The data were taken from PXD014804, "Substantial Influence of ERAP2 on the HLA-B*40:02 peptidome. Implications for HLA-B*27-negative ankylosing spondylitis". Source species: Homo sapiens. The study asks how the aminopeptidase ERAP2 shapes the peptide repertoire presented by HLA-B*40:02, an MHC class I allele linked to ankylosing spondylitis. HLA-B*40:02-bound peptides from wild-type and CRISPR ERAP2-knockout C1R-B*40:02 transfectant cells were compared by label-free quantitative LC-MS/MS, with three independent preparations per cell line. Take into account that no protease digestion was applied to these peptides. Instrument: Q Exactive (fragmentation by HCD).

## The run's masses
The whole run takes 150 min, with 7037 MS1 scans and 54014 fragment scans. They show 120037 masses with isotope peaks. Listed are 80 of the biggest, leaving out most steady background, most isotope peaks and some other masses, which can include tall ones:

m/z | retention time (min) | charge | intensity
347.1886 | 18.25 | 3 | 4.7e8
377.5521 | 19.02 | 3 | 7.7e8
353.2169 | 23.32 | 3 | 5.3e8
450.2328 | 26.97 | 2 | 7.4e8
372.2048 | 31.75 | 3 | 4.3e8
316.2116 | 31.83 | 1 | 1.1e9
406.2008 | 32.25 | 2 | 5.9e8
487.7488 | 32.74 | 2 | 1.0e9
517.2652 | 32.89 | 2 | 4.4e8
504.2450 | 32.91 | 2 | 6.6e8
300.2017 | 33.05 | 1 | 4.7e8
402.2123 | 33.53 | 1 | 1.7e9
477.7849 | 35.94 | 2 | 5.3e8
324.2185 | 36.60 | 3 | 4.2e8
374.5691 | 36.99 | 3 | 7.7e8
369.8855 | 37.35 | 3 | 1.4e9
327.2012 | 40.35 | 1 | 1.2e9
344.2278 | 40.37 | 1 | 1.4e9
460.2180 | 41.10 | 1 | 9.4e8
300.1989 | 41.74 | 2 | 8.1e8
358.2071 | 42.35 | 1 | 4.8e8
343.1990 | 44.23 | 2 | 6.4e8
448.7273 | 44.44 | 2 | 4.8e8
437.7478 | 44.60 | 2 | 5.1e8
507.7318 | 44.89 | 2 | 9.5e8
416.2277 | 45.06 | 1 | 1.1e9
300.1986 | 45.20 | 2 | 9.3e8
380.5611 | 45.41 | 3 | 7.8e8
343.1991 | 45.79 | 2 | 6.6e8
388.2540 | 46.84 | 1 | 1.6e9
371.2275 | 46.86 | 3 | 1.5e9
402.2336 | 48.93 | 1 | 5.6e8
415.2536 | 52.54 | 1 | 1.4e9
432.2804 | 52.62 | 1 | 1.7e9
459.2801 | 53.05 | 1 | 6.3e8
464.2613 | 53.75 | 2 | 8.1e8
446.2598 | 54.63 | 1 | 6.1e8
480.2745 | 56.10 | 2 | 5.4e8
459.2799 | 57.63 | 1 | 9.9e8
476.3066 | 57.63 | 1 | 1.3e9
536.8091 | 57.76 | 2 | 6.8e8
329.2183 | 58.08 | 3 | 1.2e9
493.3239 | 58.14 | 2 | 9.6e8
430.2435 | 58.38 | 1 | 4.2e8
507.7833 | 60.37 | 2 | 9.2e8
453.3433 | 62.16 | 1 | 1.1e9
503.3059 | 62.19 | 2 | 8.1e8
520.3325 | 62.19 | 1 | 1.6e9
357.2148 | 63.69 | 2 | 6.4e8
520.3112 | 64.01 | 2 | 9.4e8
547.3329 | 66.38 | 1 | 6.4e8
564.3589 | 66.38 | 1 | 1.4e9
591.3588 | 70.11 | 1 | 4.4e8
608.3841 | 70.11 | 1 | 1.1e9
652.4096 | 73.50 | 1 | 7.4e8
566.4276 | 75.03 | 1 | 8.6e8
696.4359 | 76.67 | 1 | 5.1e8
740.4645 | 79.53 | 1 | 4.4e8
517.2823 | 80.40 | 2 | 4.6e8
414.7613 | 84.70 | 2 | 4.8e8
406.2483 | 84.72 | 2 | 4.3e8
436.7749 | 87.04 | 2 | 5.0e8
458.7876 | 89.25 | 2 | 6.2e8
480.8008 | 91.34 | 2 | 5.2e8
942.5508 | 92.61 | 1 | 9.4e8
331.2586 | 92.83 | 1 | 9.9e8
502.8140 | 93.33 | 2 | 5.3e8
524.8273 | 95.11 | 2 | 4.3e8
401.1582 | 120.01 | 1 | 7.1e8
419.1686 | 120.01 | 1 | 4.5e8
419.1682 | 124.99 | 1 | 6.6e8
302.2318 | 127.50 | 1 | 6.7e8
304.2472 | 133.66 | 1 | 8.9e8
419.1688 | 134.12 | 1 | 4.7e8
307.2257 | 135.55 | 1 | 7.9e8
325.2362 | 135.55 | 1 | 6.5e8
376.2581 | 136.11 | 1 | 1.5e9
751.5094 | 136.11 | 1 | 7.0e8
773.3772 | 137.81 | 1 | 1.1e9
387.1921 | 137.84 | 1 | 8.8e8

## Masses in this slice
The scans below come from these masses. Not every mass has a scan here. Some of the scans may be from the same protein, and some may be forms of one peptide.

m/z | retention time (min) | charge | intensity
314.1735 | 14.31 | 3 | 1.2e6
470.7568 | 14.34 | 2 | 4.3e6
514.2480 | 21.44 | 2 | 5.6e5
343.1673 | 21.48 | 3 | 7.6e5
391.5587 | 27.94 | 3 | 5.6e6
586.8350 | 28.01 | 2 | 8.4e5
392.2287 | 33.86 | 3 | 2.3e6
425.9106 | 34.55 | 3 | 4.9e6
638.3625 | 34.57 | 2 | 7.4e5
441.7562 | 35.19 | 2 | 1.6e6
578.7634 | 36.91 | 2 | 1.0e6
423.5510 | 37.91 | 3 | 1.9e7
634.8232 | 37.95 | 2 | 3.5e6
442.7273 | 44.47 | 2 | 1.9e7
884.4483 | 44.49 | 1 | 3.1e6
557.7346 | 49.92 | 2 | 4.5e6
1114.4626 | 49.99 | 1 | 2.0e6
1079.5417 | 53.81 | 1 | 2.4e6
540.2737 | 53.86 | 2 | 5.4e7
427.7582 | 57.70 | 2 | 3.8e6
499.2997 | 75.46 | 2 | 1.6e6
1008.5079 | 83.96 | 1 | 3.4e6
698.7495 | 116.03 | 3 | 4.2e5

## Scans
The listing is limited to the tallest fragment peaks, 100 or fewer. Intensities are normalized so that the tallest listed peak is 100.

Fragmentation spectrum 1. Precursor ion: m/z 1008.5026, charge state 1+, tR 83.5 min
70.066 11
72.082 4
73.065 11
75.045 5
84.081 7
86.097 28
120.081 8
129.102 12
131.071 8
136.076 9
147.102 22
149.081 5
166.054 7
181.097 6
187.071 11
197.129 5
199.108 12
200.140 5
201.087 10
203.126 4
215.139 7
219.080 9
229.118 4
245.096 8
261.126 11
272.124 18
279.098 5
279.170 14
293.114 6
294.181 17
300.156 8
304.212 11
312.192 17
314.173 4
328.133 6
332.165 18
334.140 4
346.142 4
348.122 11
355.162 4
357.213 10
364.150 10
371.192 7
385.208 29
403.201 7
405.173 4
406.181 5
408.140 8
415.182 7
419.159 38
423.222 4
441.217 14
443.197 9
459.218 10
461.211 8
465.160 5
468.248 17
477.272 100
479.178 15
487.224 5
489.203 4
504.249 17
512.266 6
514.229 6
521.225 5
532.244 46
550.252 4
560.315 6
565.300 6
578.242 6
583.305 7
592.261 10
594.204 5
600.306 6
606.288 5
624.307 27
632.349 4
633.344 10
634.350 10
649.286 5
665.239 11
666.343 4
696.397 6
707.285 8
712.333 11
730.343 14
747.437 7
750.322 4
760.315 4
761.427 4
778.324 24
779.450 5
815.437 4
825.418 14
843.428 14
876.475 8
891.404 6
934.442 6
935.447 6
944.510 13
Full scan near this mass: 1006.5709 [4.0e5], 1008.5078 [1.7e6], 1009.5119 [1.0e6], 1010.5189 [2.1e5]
Peaks accounted for:
m/z 477.272: y4
m/z 532.244: b5
m/z 385.208: b4
m/z 86.097: imm(L/I)
m/z 624.307: y5
m/z 272.124: b3
m/z 332.165: int. AIM(ox)
m/z 294.181: int. PTI-H2O
m/z 468.248: b5-CH4SO
m/z 312.192: int. PTI
m/z 504.249: a5
m/z 730.343: b7
m/z 825.418: b8-H2O
m/z 279.170: y2
m/z 843.428: b8
m/z 944.510: precursor-CH4SO
m/z 712.333: b7-H2O
m/z 70.066: imm(P)
m/z 201.087: b2
m/z 357.213: a4
m/z 120.081: imm(F)
m/z 328.133: int. M(ox)PT-H2O
m/z 565.300: b6-CH4SO
m/z 514.229: b5-H2O
m/z 666.343: b7-CH4SO
m/z 346.142: int. M(ox)PT
m/z 314.173: int. EAI
m/z 815.437: a8
Rank 1: AEAIM(ox)PTIF (confidence 99%)
Protein: CLIP-associating protein 1 (CLASP1, Q7Z460)

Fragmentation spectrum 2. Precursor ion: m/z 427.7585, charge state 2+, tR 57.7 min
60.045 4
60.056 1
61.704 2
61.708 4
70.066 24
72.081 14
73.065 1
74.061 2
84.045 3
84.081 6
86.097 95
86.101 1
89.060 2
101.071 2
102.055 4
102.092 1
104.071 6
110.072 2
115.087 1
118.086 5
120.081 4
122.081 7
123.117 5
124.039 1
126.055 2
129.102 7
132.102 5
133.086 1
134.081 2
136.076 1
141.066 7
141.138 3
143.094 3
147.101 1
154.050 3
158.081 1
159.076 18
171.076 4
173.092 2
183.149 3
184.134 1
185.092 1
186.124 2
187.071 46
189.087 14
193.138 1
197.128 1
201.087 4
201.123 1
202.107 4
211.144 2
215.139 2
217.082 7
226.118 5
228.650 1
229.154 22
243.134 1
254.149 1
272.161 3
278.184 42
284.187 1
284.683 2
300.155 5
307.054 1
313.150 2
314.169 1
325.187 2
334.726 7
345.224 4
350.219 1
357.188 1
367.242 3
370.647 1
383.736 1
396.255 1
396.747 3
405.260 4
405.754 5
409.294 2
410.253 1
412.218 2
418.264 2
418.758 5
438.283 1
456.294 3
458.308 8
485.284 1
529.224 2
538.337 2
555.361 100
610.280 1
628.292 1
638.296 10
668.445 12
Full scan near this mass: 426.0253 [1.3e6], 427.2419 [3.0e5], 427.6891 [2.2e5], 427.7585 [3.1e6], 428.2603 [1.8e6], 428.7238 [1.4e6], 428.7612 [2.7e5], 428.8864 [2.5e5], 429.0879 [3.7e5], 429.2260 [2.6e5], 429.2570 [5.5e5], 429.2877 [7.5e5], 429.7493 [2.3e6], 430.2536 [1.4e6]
Peaks accounted for:
m/z 555.361: y5
m/z 86.097: imm(L/I)
m/z 187.071: b2
m/z 278.184: y5^2
m/z 70.066: imm(P)
m/z 159.076: a2
m/z 72.081: imm(V)
m/z 668.445: y6
m/z 458.308: y4
m/z 334.726: y6^2
m/z 118.086: y1
m/z 300.155: b3
m/z 102.055: imm(E)
m/z 345.224: y3
m/z 84.045: imm(E-H2O)
m/z 183.149: int. LP-CO
m/z 367.242: int. PLR
m/z 272.161: a3
m/z 215.139: int. EL-CO
m/z 325.187: b6-NH3^2
m/z 211.144: int. LP
m/z 538.337: y5-NH3
m/z 438.283: int. PLRA
m/z 243.134: int. EL
Rank 1: GELPLRAV (confidence 99%)
Protein: Pleckstrin homology domain-containing family N member 1 (PLEKHN1, Q494U1)

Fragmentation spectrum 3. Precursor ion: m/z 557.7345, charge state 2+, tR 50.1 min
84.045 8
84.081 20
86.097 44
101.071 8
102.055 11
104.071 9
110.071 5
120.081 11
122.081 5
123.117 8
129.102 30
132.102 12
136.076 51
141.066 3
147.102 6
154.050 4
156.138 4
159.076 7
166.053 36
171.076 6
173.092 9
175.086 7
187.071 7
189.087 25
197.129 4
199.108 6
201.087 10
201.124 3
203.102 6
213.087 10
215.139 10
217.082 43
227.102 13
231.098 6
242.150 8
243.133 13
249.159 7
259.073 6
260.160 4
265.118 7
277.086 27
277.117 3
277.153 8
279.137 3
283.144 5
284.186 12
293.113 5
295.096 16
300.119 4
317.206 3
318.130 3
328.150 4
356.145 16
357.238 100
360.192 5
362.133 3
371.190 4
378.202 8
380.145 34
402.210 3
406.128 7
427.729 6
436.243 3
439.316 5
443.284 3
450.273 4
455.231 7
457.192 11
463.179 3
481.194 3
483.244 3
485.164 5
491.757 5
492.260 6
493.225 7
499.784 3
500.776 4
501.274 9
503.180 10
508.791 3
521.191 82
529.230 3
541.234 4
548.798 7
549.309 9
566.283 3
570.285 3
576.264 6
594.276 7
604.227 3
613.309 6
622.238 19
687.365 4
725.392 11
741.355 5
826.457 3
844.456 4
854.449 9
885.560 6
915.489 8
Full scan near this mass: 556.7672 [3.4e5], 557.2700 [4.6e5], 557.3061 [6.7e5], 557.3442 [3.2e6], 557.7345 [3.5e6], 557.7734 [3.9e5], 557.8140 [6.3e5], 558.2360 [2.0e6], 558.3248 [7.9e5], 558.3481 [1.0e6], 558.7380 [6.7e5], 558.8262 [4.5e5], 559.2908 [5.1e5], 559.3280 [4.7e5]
Peaks accounted for:
m/z 521.191: y4
m/z 136.076: imm(Y)
m/z 86.097: imm(L/I)
m/z 217.082: b2
m/z 166.053: y1
m/z 380.145: b3
m/z 277.086: y2-H2O
m/z 189.087: a2
m/z 622.238: y5
m/z 295.096: y2
m/z 356.145: int. PEE
m/z 457.192: y4-CH4SO
m/z 102.055: imm(E)
m/z 503.180: y4-H2O
m/z 378.202: int. YLT
m/z 84.045: imm(E-H2O)
m/z 594.276: b5
m/z 406.128: y3-H2O
m/z 493.225: b4
m/z 231.098: y2-CH4SO
m/z 576.264: b5-H2O
m/z 360.192: int. YLT-H2O
m/z 328.150: int. TPE
m/z 362.133: b3-H2O
m/z 604.227: y5-H2O
m/z 566.283: a5
Rank 1: SEYLTPEEM(ox) (confidence 99%)
Protein: U4/U6.U5 tri-snRNP-associated protein 1 (SART1, O43290)

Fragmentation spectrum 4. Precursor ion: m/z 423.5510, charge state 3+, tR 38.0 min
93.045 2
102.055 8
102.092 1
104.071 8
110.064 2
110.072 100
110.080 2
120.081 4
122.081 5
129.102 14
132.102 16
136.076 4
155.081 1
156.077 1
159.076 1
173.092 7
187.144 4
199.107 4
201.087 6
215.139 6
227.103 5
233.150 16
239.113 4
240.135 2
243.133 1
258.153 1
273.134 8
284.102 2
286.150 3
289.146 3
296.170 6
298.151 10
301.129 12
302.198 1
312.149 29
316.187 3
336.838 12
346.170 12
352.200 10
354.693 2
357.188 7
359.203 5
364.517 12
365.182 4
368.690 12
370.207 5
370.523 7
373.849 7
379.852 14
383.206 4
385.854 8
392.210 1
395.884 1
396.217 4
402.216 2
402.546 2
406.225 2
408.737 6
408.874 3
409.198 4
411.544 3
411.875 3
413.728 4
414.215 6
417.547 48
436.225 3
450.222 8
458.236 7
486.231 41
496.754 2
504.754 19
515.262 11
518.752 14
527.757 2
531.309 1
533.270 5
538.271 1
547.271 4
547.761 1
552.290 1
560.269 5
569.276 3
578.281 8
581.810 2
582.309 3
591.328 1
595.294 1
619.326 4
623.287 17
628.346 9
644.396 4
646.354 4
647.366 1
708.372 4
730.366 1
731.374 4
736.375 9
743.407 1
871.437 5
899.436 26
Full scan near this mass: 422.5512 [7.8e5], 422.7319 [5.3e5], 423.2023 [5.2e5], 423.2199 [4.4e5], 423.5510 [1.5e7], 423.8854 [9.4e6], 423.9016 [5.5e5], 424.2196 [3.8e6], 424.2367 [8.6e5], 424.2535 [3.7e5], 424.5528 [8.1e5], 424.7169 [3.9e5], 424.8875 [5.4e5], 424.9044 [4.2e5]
Peaks accounted for:
m/z 110.072: imm(H)
m/z 417.547: precursor-H2O^3
m/z 486.231: b4
m/z 312.149: b5^2
m/z 899.436: b7
m/z 623.287: b5
m/z 233.150: y2
m/z 132.102: y1
m/z 518.752: b8^2
m/z 301.129: int. YH
m/z 368.690: b6^2
m/z 515.262: y4-H2O
m/z 352.200: y3-H2O
m/z 736.375: b6
m/z 628.346: y5-H2O
m/z 450.222: b7^2
m/z 102.055: imm(E)
m/z 273.134: int. YH-CO
m/z 458.236: a4
m/z 173.092: int. EA-CO
m/z 357.188: b3
m/z 201.087: int. EA
m/z 414.215: int. HLY
m/z 215.139: y2-H2O
m/z 871.437: a7
m/z 370.207: y3
m/z 560.269: b9-H2O^2
m/z 533.270: y4
m/z 239.113: int. HT
m/z 646.354: y5
m/z 383.206: y6-H2O^2
m/z 136.076: imm(Y)
m/z 569.276: b9^2
m/z 286.150: b2
m/z 392.210: y6^2
m/z 595.294: a5
m/z 547.761: y9-H2O^2
m/z 258.153: a2
Rank 1: REAEHLYHTL (confidence 99%)
Protein: CLIP-associating protein 1 (CLASP1, Q7Z460)

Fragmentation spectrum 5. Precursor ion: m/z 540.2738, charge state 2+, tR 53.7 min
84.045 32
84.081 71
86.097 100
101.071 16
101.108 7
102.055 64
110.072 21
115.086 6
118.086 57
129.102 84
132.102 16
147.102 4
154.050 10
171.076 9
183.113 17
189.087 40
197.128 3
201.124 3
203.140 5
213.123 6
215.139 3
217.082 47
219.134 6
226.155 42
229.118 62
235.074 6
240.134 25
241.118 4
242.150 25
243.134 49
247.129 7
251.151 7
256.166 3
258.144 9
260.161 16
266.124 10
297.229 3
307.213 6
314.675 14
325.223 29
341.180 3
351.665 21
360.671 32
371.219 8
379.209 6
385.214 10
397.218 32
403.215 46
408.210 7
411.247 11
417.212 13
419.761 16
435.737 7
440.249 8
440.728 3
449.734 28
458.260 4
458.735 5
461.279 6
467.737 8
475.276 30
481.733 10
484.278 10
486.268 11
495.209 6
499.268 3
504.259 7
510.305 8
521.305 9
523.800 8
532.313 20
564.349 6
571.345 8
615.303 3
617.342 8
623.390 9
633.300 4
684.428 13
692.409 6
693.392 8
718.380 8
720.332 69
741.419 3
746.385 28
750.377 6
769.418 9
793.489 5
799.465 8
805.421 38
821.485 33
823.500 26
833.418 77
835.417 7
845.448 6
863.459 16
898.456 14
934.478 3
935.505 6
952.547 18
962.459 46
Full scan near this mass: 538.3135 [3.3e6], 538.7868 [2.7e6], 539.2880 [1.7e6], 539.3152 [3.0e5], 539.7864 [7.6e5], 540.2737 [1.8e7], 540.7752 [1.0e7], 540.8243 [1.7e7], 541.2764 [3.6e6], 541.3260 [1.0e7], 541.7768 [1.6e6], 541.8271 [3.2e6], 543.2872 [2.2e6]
Peaks accounted for:
m/z 86.097: imm(L/I)
m/z 833.418: b7
m/z 720.332: b6
m/z 102.055: imm(E)
m/z 229.118: y2-H2O
m/z 118.086: y1
m/z 217.082: b2
m/z 962.459: b8
m/z 189.087: a2
m/z 805.421: a7
m/z 84.045: imm(E-H2O)
m/z 360.671: b6^2
m/z 351.665: b6-H2O^2
m/z 863.459: y7
m/z 898.456: b8-CH4SO
m/z 417.212: b7^2
m/z 486.268: b4
m/z 481.733: b8^2
m/z 769.418: b7-CH4SO
m/z 799.465: y7-CH4SO
m/z 504.259: int. LRSM(ox)
m/z 247.129: y2
m/z 408.210: b7-H2O^2
m/z 750.377: y6
m/z 845.448: y7-H2O
Rank 1: SELRSM(ox)LEV (confidence 99%)
Protein: Actin-related protein 2 (ACTR2, P61160)

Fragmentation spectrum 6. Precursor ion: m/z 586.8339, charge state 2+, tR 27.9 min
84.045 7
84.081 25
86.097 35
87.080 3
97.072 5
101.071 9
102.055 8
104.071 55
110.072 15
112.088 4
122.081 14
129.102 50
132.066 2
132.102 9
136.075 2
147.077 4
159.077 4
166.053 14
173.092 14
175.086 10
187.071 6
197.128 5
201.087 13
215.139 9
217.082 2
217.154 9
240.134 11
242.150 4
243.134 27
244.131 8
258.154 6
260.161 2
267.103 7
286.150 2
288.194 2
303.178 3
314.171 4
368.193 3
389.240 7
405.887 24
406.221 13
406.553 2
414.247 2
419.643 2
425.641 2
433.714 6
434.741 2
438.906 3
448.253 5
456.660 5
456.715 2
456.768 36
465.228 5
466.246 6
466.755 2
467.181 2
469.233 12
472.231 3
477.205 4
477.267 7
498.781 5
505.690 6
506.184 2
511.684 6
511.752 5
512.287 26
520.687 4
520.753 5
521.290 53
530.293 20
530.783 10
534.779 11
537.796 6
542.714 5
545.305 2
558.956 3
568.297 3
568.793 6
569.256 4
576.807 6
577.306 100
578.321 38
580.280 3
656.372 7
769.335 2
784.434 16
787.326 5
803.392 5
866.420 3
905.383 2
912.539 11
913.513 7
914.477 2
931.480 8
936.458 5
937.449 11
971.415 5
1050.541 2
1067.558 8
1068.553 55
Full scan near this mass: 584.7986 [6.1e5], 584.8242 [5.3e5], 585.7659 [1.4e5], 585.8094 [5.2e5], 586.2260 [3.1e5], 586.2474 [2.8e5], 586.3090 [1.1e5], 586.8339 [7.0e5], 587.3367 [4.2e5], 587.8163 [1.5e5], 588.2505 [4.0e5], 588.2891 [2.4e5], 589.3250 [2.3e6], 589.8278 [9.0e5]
Peaks accounted for:
m/z 521.290: b8^2
m/z 578.321: precursor-NH3^2
m/z 456.768: b7^2
m/z 86.097: imm(L/I)
m/z 243.134: y2-H2O
m/z 512.287: b8-H2O^2
m/z 84.081: imm(K-NH3)
m/z 784.434: b6
m/z 240.134: b2-H2O
m/z 101.071: imm(Q)
m/z 132.102: y1
m/z 102.055: imm(E)
m/z 389.240: y3
m/z 656.372: b5
m/z 84.045: imm(E-H2O)
m/z 448.253: b7-NH3^2
m/z 112.088: imm(R-NH3)
m/z 414.247: b3
Rank 1: KERELQKEL (confidence 95%)
Protein: AMP deaminase 3 (AMPD3, Q01432)

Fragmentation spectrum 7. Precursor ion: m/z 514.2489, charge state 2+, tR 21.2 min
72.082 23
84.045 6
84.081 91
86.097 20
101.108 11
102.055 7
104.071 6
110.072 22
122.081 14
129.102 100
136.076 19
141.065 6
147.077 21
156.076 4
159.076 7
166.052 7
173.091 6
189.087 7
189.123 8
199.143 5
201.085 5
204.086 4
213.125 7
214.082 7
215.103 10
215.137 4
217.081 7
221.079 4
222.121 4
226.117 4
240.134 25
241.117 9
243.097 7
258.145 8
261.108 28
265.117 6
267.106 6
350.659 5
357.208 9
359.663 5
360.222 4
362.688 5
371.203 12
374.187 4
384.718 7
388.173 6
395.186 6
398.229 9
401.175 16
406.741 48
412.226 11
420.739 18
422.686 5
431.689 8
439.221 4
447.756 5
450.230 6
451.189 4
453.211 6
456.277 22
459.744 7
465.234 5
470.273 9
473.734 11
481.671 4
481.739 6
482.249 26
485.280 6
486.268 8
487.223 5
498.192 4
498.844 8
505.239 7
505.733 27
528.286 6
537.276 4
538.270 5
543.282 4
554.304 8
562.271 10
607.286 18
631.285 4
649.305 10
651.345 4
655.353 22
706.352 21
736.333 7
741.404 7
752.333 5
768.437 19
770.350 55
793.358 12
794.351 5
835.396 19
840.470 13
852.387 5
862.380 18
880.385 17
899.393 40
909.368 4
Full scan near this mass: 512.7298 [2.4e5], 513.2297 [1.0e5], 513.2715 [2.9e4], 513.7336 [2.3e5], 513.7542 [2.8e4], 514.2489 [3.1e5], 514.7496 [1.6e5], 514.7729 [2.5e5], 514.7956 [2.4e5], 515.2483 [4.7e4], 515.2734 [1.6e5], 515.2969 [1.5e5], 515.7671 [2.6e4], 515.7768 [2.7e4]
Peaks accounted for:
m/z 84.081: imm(K-NH3)
m/z 770.350: y6
m/z 899.393: y7
m/z 505.733: precursor-NH3^2
m/z 482.249: precursor-CH4SO^2
m/z 240.134: b2-H2O
m/z 72.082: imm(V)
m/z 706.352: y6-CH4SO
m/z 136.076: imm(Y)
m/z 835.396: y7-CH4SO
m/z 607.286: y5
m/z 101.108: a1
m/z 241.117: b2-NH3
m/z 258.145: b2
m/z 486.268: y4-CH4SO
m/z 505.239: precursor-H2O^2
m/z 102.055: imm(E)
m/z 166.052: y1
m/z 84.045: imm(E-H2O)
m/z 752.333: y6-H2O
Rank 1: KEYGVREM(ox) (confidence 99%)
Protein: Dedicator of cytokinesis protein 2 (DOCK2, Q92608)

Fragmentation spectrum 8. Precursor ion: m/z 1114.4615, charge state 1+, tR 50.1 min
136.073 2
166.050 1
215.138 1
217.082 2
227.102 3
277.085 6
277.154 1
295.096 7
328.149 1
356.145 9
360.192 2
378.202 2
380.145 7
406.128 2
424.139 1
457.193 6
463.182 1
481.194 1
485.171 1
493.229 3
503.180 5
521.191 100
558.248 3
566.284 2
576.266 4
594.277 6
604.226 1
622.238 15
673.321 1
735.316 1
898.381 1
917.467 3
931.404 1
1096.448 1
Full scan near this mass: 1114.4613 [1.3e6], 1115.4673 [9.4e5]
The same neutral mass as scan 3, at another charge and at about the same time. Shared peaks include scan 3's b2, b3, b4, b5, y2, y4 and y5.
Peaks accounted for:
m/z 521.191: y4
m/z 622.238: y5
m/z 356.145: int. PEE
m/z 295.096: y2
m/z 380.145: b3
m/z 457.193: y4-CH4SO
m/z 277.085: y2-H2O
m/z 594.277: b5
m/z 503.180: y4-H2O
m/z 576.266: b5-H2O
m/z 493.229: b4
m/z 227.102: int. PE
m/z 378.202: int. YLT
m/z 406.128: y3-H2O
m/z 217.082: b2
m/z 360.192: int. YLT-H2O
m/z 566.284: a5
m/z 1096.448: precursor-H2O
m/z 931.404: b8-H2O
m/z 277.154: int. YL
m/z 328.149: int. TPE
m/z 898.381: y7
m/z 735.316: y6
m/z 215.138: int. LT
m/z 673.321: b6-H2O
m/z 604.226: y5-H2O
m/z 424.139: y3
Rank 1: SEYLTPEEM(ox) (confidence 99%)
Protein: U4/U6.U5 tri-snRNP-associated protein 1 (SART1, O43290)

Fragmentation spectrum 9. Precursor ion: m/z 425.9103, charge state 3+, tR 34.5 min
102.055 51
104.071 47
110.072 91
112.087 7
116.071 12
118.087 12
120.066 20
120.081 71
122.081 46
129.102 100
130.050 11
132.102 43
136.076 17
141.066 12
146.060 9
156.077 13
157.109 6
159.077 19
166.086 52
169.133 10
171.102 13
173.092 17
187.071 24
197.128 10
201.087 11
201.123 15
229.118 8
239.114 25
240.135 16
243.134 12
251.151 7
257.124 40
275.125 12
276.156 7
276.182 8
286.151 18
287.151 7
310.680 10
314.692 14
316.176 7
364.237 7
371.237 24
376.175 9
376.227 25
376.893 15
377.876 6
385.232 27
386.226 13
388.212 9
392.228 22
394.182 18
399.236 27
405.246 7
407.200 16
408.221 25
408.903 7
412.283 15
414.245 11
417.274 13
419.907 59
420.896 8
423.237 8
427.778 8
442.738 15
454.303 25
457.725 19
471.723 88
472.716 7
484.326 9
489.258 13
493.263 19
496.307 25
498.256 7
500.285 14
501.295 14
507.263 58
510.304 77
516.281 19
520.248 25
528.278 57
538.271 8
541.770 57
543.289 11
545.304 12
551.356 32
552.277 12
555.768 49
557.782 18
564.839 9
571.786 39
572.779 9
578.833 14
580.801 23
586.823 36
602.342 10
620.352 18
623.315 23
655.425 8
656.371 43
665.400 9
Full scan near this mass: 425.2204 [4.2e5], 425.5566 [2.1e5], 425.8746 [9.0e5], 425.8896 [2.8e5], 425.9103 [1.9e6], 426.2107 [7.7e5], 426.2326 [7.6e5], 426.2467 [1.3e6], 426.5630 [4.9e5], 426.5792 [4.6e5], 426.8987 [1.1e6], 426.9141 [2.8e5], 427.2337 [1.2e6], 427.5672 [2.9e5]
Peaks accounted for:
m/z 110.072: imm(H)
m/z 510.304: b8^2
m/z 419.907: precursor-H2O^3
m/z 507.263: y4
m/z 528.278: b4
m/z 102.055: y1-H2O
m/z 656.371: b5
m/z 257.124: y2
m/z 385.232: b6^2
m/z 399.236: b3
m/z 239.114: y2-H2O
m/z 376.227: b6-H2O^2
m/z 371.237: a3
m/z 120.066: y1
m/z 620.352: y5
m/z 394.182: y3
m/z 286.151: b2
m/z 578.833: b9^2
m/z 500.285: a4
m/z 501.295: b8-H2O^2
m/z 489.258: y4-H2O
m/z 602.342: y5-H2O
m/z 310.680: y5^2
m/z 376.175: y3-H2O
m/z 388.212: int. LHH
m/z 364.237: int. LLH
m/z 112.087: imm(R-NH3)
Rank 1: REIEKLLHHT (confidence 99%)
Protein: Angiogenic factor with G patch and FHA domains 1 (AGGF1, Q8N302)

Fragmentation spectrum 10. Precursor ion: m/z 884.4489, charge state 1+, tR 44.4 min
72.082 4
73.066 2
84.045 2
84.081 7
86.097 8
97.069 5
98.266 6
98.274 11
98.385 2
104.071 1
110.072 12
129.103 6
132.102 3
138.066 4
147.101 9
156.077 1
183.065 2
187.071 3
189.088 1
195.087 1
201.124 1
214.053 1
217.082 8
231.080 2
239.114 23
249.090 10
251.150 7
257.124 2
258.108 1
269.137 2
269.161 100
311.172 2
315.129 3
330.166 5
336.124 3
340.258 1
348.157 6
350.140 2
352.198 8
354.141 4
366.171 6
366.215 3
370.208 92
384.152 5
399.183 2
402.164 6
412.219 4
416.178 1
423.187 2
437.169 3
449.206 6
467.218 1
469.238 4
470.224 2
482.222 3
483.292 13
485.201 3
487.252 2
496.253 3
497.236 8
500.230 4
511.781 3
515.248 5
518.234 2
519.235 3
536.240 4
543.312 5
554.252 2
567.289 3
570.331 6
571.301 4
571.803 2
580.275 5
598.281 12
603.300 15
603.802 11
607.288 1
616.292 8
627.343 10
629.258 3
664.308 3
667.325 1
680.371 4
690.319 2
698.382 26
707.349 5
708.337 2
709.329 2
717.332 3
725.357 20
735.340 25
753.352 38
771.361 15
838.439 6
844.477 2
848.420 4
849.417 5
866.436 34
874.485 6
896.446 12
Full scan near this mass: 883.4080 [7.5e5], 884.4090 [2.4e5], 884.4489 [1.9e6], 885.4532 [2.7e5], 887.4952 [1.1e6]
Peaks accounted for:
m/z 269.161: y2
m/z 370.208: y3
m/z 753.352: b8
m/z 866.436: precursor-H2O
m/z 698.382: y7
m/z 735.340: b8-H2O
m/z 239.114: int. TH
m/z 725.357: a8
m/z 483.292: y4
m/z 598.281: b7-H2O
m/z 110.072: imm(H)
m/z 627.343: y6
m/z 352.198: y3-H2O
m/z 497.236: b6-H2O
m/z 86.097: imm(L/I)
m/z 616.292: b7
m/z 251.150: y2-H2O
m/z 402.164: b5
m/z 384.152: b5-H2O
m/z 515.248: b6
m/z 680.371: y7-H2O
m/z 187.071: b2
m/z 315.129: b4
m/z 132.102: y1
m/z 487.252: a6
m/z 84.045: imm(E-H2O)
m/z 201.124: int. SI
m/z 258.108: b3
Rank 1: GEAGSITHL (confidence 99%)
Protein: AMP deaminase 3 (AMPD3, Q01432)

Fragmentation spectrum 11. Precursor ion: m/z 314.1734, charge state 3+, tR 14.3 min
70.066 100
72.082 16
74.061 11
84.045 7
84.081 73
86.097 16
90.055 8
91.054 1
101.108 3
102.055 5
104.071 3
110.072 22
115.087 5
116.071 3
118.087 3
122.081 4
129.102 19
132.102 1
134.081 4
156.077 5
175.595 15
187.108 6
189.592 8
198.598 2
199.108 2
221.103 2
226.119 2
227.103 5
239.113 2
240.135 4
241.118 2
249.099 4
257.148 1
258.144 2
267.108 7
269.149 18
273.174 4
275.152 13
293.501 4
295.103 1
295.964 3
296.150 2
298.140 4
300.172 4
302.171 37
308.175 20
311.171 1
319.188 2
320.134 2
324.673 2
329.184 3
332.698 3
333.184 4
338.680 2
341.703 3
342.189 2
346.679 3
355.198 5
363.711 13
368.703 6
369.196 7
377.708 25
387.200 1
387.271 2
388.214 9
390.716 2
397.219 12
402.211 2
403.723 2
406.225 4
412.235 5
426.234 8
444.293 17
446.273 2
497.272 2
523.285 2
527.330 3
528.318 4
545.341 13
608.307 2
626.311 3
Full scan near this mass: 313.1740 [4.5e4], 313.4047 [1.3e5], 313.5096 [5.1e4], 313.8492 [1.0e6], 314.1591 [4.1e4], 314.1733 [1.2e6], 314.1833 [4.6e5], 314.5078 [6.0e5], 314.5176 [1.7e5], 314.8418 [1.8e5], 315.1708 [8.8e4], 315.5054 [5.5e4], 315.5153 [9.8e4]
Peaks accounted for:
m/z 70.066: imm(P)
m/z 84.081: imm(K-NH3)
m/z 377.708: b7^2
m/z 308.175: precursor-H2O^3
m/z 426.234: b8^2
m/z 90.055: y1
m/z 369.196: b7-NH3^2
m/z 84.045: imm(E-H2O)
m/z 368.703: b7-H2O^2
m/z 187.108: y2
m/z 355.198: int. KPE
m/z 102.055: imm(E)
m/z 240.135: b2-H2O
m/z 298.140: int. PEA
m/z 333.184: b6-H2O^2
m/z 329.184: b3
m/z 101.108: a1
m/z 342.189: b6^2
m/z 241.118: b2-NH3
m/z 258.144: b2
m/z 311.171: b3-H2O
Rank 1: KEAKPEAPA (confidence 85%); another sequence or form (confidence 15%)
Protein: Breast carcinoma-amplified sequence 1 (BCAS1, O75363)

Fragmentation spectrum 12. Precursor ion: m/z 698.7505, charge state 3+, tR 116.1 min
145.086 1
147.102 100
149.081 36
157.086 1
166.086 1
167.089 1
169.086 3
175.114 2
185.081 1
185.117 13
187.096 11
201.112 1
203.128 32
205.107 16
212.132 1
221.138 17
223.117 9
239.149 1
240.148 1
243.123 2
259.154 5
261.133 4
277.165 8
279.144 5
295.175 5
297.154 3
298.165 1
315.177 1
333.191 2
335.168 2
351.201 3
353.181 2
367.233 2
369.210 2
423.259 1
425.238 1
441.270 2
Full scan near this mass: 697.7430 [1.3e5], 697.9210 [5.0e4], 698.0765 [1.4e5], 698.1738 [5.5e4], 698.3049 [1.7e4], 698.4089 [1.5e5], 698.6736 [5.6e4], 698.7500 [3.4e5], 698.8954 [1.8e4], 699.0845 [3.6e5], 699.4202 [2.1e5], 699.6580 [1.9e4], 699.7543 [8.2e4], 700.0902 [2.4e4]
Peaks accounted for: none
Rank 1: no confident match

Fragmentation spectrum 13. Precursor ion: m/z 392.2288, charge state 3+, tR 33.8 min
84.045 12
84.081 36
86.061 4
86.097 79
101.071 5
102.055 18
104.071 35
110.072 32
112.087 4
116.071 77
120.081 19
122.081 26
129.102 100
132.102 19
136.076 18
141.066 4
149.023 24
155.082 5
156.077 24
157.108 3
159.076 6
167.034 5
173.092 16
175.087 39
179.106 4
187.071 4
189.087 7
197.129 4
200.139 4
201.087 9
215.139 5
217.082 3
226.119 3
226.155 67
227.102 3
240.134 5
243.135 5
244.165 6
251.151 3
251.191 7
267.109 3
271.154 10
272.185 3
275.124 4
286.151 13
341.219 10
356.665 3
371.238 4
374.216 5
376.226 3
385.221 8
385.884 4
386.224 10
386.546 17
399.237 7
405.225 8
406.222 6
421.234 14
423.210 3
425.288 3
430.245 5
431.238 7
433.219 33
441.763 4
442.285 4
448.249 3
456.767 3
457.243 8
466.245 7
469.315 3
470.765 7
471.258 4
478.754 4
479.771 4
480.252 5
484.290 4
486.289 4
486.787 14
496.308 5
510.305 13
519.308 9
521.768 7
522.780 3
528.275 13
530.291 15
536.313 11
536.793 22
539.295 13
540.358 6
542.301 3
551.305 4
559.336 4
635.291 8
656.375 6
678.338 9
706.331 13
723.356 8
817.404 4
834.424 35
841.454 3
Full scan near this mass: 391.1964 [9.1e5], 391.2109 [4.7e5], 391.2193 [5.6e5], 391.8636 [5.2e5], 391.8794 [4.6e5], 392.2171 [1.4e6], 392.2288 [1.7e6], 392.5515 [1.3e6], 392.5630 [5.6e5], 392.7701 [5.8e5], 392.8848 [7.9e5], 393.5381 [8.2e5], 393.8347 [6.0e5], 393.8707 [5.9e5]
Relative to scan 9, this peptide measures about 101.04 Da lighter. Recurring here: scan 9's b2, b3, b4, b5 and b8^2. Shifted by that mass: scan 9's y2 to 156.077 (y1 here), y4 to 406.222 (y3 here), y5 to 519.308 (y4 here).
Peaks accounted for:
m/z 86.097: imm(L/I)
m/z 84.081: imm(K-NH3)
m/z 110.072: imm(H)
m/z 156.077: y1
m/z 102.055: imm(E)
m/z 286.151: b2
m/z 510.305: b8^2
m/z 528.275: b4
m/z 84.045: imm(E-H2O)
m/z 386.224: precursor-H2O^3
m/z 519.308: y4
m/z 399.237: b3
m/z 656.375: b5
m/z 406.222: y3
m/z 371.238: a3
m/z 275.124: y2-H2O
m/z 112.087: imm(R-NH3)
m/z 376.226: b6-H2O^2
Rank 1: REIEKLLHH (confidence 99%)
Protein: Angiogenic factor with G patch and FHA domains 1 (AGGF1, Q8N302)

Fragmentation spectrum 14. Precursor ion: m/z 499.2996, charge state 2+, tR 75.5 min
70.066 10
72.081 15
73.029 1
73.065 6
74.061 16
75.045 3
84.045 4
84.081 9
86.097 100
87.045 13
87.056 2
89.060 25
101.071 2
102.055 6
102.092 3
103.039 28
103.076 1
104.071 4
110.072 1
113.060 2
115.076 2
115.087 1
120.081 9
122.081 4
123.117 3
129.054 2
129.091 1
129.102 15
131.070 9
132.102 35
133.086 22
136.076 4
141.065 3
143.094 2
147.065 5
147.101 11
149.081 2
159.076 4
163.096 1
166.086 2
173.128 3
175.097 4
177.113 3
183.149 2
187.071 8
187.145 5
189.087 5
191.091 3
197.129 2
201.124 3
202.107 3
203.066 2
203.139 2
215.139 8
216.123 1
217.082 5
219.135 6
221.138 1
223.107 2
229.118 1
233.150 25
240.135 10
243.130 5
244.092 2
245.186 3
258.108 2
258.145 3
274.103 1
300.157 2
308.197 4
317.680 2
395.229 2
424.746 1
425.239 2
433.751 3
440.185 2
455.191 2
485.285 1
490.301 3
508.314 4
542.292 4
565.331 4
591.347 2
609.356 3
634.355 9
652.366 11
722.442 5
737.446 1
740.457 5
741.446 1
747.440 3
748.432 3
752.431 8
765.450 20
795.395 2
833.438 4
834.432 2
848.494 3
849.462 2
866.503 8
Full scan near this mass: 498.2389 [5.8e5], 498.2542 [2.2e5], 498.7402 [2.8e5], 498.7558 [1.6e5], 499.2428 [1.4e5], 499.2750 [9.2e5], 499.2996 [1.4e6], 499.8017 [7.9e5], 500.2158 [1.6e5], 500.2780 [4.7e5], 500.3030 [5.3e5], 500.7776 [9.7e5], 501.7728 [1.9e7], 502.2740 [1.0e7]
Peaks accounted for:
m/z 86.097: imm(L/I)
m/z 132.102: y1
m/z 233.150: y2
m/z 765.450: b7
m/z 74.061: imm(T)
m/z 652.366: b6
m/z 70.066: imm(P)
m/z 240.135: b2-H2O
m/z 634.355: b6-H2O
m/z 84.081: imm(K-NH3)
m/z 215.139: y2-H2O
m/z 866.503: b8
m/z 102.055: imm(E)
m/z 722.442: y7-H2O
m/z 740.457: y7
m/z 84.045: imm(E-H2O)
m/z 565.331: b5
m/z 308.197: int. PPL
m/z 508.314: int. PPLSL
m/z 201.124: int. LS
m/z 490.301: precursor-H2O^2
m/z 848.494: b8-H2O
m/z 747.440: b7-H2O
m/z 433.751: b8^2
m/z 258.145: b2
m/z 173.128: int. LS-CO
m/z 609.356: int. PPLSLT
m/z 748.432: b7-NH3
m/z 395.229: int. PPLS
m/z 849.462: b8-NH3
m/z 317.680: b6-H2O^2
m/z 425.239: b8-NH3^2
m/z 424.746: b8-H2O^2
Rank 1: KEPPLSLTI (confidence 99%)
Protein: Interleukin enhancer-binding factor 3 (ILF3, Q12906)

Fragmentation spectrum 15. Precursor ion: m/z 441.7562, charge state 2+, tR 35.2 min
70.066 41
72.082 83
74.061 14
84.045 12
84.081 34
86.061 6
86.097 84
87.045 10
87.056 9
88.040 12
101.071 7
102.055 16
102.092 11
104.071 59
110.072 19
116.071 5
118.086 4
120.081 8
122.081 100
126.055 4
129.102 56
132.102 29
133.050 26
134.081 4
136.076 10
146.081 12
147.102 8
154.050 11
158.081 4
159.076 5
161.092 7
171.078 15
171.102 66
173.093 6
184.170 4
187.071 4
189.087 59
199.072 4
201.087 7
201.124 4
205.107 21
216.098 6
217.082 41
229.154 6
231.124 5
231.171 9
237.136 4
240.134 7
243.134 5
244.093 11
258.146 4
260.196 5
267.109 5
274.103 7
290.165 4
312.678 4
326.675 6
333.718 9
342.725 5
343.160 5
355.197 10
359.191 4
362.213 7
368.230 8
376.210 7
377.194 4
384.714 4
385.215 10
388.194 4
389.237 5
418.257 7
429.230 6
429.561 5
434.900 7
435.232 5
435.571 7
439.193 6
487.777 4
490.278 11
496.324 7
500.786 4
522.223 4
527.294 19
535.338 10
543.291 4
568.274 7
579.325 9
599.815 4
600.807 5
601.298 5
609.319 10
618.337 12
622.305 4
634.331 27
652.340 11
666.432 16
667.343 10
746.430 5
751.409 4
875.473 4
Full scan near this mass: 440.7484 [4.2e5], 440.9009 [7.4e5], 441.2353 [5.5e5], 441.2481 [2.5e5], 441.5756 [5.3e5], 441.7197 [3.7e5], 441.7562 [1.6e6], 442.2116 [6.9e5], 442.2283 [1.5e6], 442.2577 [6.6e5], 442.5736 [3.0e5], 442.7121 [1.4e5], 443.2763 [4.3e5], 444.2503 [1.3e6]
Peaks accounted for:
m/z 86.097: imm(L/I)
m/z 72.082: imm(V)
m/z 189.087: a2
m/z 217.082: b2
m/z 84.081: imm(K-NH3)
m/z 132.102: y1
m/z 634.331: b6-H2O
m/z 110.072: imm(H)
m/z 666.432: y6
m/z 102.055: imm(E)
m/z 84.045: imm(E-H2O)
m/z 652.340: b6
m/z 333.718: y6^2
m/z 231.171: y2
m/z 368.230: y3
m/z 376.210: b7^2
m/z 496.324: y4
m/z 274.103: b3
m/z 326.675: b6^2
m/z 389.237: y7-H2O^2
m/z 751.409: b7
m/z 199.072: b2-H2O
m/z 258.146: b5^2
Rank 1: SEGIKHVL (confidence 99%)
Protein: Lambda-crystallin homolog (CRYL1, Q9Y2S2)

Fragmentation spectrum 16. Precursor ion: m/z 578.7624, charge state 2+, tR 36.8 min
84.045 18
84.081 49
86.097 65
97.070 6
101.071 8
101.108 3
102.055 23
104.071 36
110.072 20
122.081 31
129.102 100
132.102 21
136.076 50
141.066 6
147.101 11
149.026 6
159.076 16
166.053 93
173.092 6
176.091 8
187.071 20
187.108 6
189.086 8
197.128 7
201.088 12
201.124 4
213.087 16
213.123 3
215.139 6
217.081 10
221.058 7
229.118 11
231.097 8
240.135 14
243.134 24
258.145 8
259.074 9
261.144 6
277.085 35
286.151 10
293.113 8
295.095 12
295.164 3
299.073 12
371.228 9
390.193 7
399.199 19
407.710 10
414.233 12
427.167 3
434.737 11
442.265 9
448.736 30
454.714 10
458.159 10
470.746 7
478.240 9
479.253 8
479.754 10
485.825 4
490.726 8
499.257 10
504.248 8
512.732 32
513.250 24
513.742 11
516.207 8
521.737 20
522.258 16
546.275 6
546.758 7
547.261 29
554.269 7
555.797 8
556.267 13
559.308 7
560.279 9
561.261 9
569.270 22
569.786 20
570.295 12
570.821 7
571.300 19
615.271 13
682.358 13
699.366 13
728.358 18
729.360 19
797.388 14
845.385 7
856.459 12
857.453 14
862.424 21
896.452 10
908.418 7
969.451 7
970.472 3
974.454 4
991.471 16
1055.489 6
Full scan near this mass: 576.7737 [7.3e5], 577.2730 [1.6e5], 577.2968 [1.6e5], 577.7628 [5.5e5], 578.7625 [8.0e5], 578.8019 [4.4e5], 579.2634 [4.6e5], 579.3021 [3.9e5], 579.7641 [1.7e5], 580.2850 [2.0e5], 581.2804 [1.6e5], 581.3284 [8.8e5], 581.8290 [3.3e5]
Peaks accounted for:
m/z 166.053: y1
m/z 86.097: imm(L/I)
m/z 136.076: imm(Y)
m/z 84.081: imm(K-NH3)
m/z 277.085: y2-H2O
m/z 102.055: imm(E)
m/z 862.424: b7
m/z 84.045: imm(E-H2O)
m/z 991.471: b8
m/z 240.135: b2-H2O
m/z 699.366: b6
m/z 295.095: y2
m/z 458.159: y3
m/z 371.228: b3
m/z 442.265: b4
m/z 101.071: imm(Q)
m/z 258.145: b2
m/z 231.097: y2-CH4SO
m/z 974.454: b8-NH3
m/z 213.123: b4-NH3^2
m/z 101.108: a1
Rank 1: KELAEQYEM(ox) (confidence 99%)
Protein: Dedicator of cytokinesis protein 2 (DOCK2, Q92608)

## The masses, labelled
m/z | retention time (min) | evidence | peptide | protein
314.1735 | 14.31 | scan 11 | KEAKPEAPA | BCAS1
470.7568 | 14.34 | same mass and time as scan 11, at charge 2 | KEAKPEAPA | BCAS1
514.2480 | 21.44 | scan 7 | KEYGVREM(ox) | DOCK2
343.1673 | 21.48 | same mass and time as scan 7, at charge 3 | KEYGVREM(ox) | DOCK2
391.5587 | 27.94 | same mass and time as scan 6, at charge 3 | KERELQKEL | AMPD3
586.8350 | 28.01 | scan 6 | KERELQKEL | AMPD3
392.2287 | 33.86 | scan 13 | REIEKLLHH | AGGF1
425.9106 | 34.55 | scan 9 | REIEKLLHHT | AGGF1
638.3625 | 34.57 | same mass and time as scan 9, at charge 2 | REIEKLLHHT | AGGF1
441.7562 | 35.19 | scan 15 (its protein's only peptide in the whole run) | SEGIKHVL | CRYL1 (rests on one peptide)
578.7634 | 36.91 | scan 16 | KELAEQYEM(ox) | DOCK2
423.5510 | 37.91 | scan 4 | REAEHLYHTL | CLASP1
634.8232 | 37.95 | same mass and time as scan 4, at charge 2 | REAEHLYHTL | CLASP1
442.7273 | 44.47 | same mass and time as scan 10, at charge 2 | GEAGSITHL | AMPD3
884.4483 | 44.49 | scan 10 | GEAGSITHL | AMPD3
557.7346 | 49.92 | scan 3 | SEYLTPEEM(ox) | SART1
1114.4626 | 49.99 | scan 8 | SEYLTPEEM(ox) | SART1
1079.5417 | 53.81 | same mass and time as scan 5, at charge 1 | SELRSM(ox)LEV | ACTR2
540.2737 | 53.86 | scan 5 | SELRSM(ox)LEV | ACTR2
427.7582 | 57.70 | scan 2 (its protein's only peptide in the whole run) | GELPLRAV | PLEKHN1 (rests on one peptide)
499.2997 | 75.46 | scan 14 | KEPPLSLTI | ILF3
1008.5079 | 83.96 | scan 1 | AEAIM(ox)PTIF | CLASP1
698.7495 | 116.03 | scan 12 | unassigned | -

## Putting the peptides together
- Scans 1 and 4: 2 peptides of CLIP-associating protein 1 (CLASP1, Q7Z460). These scans cover residues 407-415 and 519-528 of its 1538 residues.
- Scans 6 and 10: 2 peptides of AMP deaminase 3 (AMPD3, Q01432). These scans cover residues 55-63 and 588-596 of its 767 residues.
- Scans 7 and 16: 2 peptides of Dedicator of cytokinesis protein 2 (DOCK2, Q92608). These scans cover residues 1302-1310 and 1615-1622 of its 1830 residues.
- Scans 9 and 13: 2 peptides of Angiogenic factor with G patch and FHA domains 1 (AGGF1, Q8N302). These scans cover residues 44-53 of its 714 residues.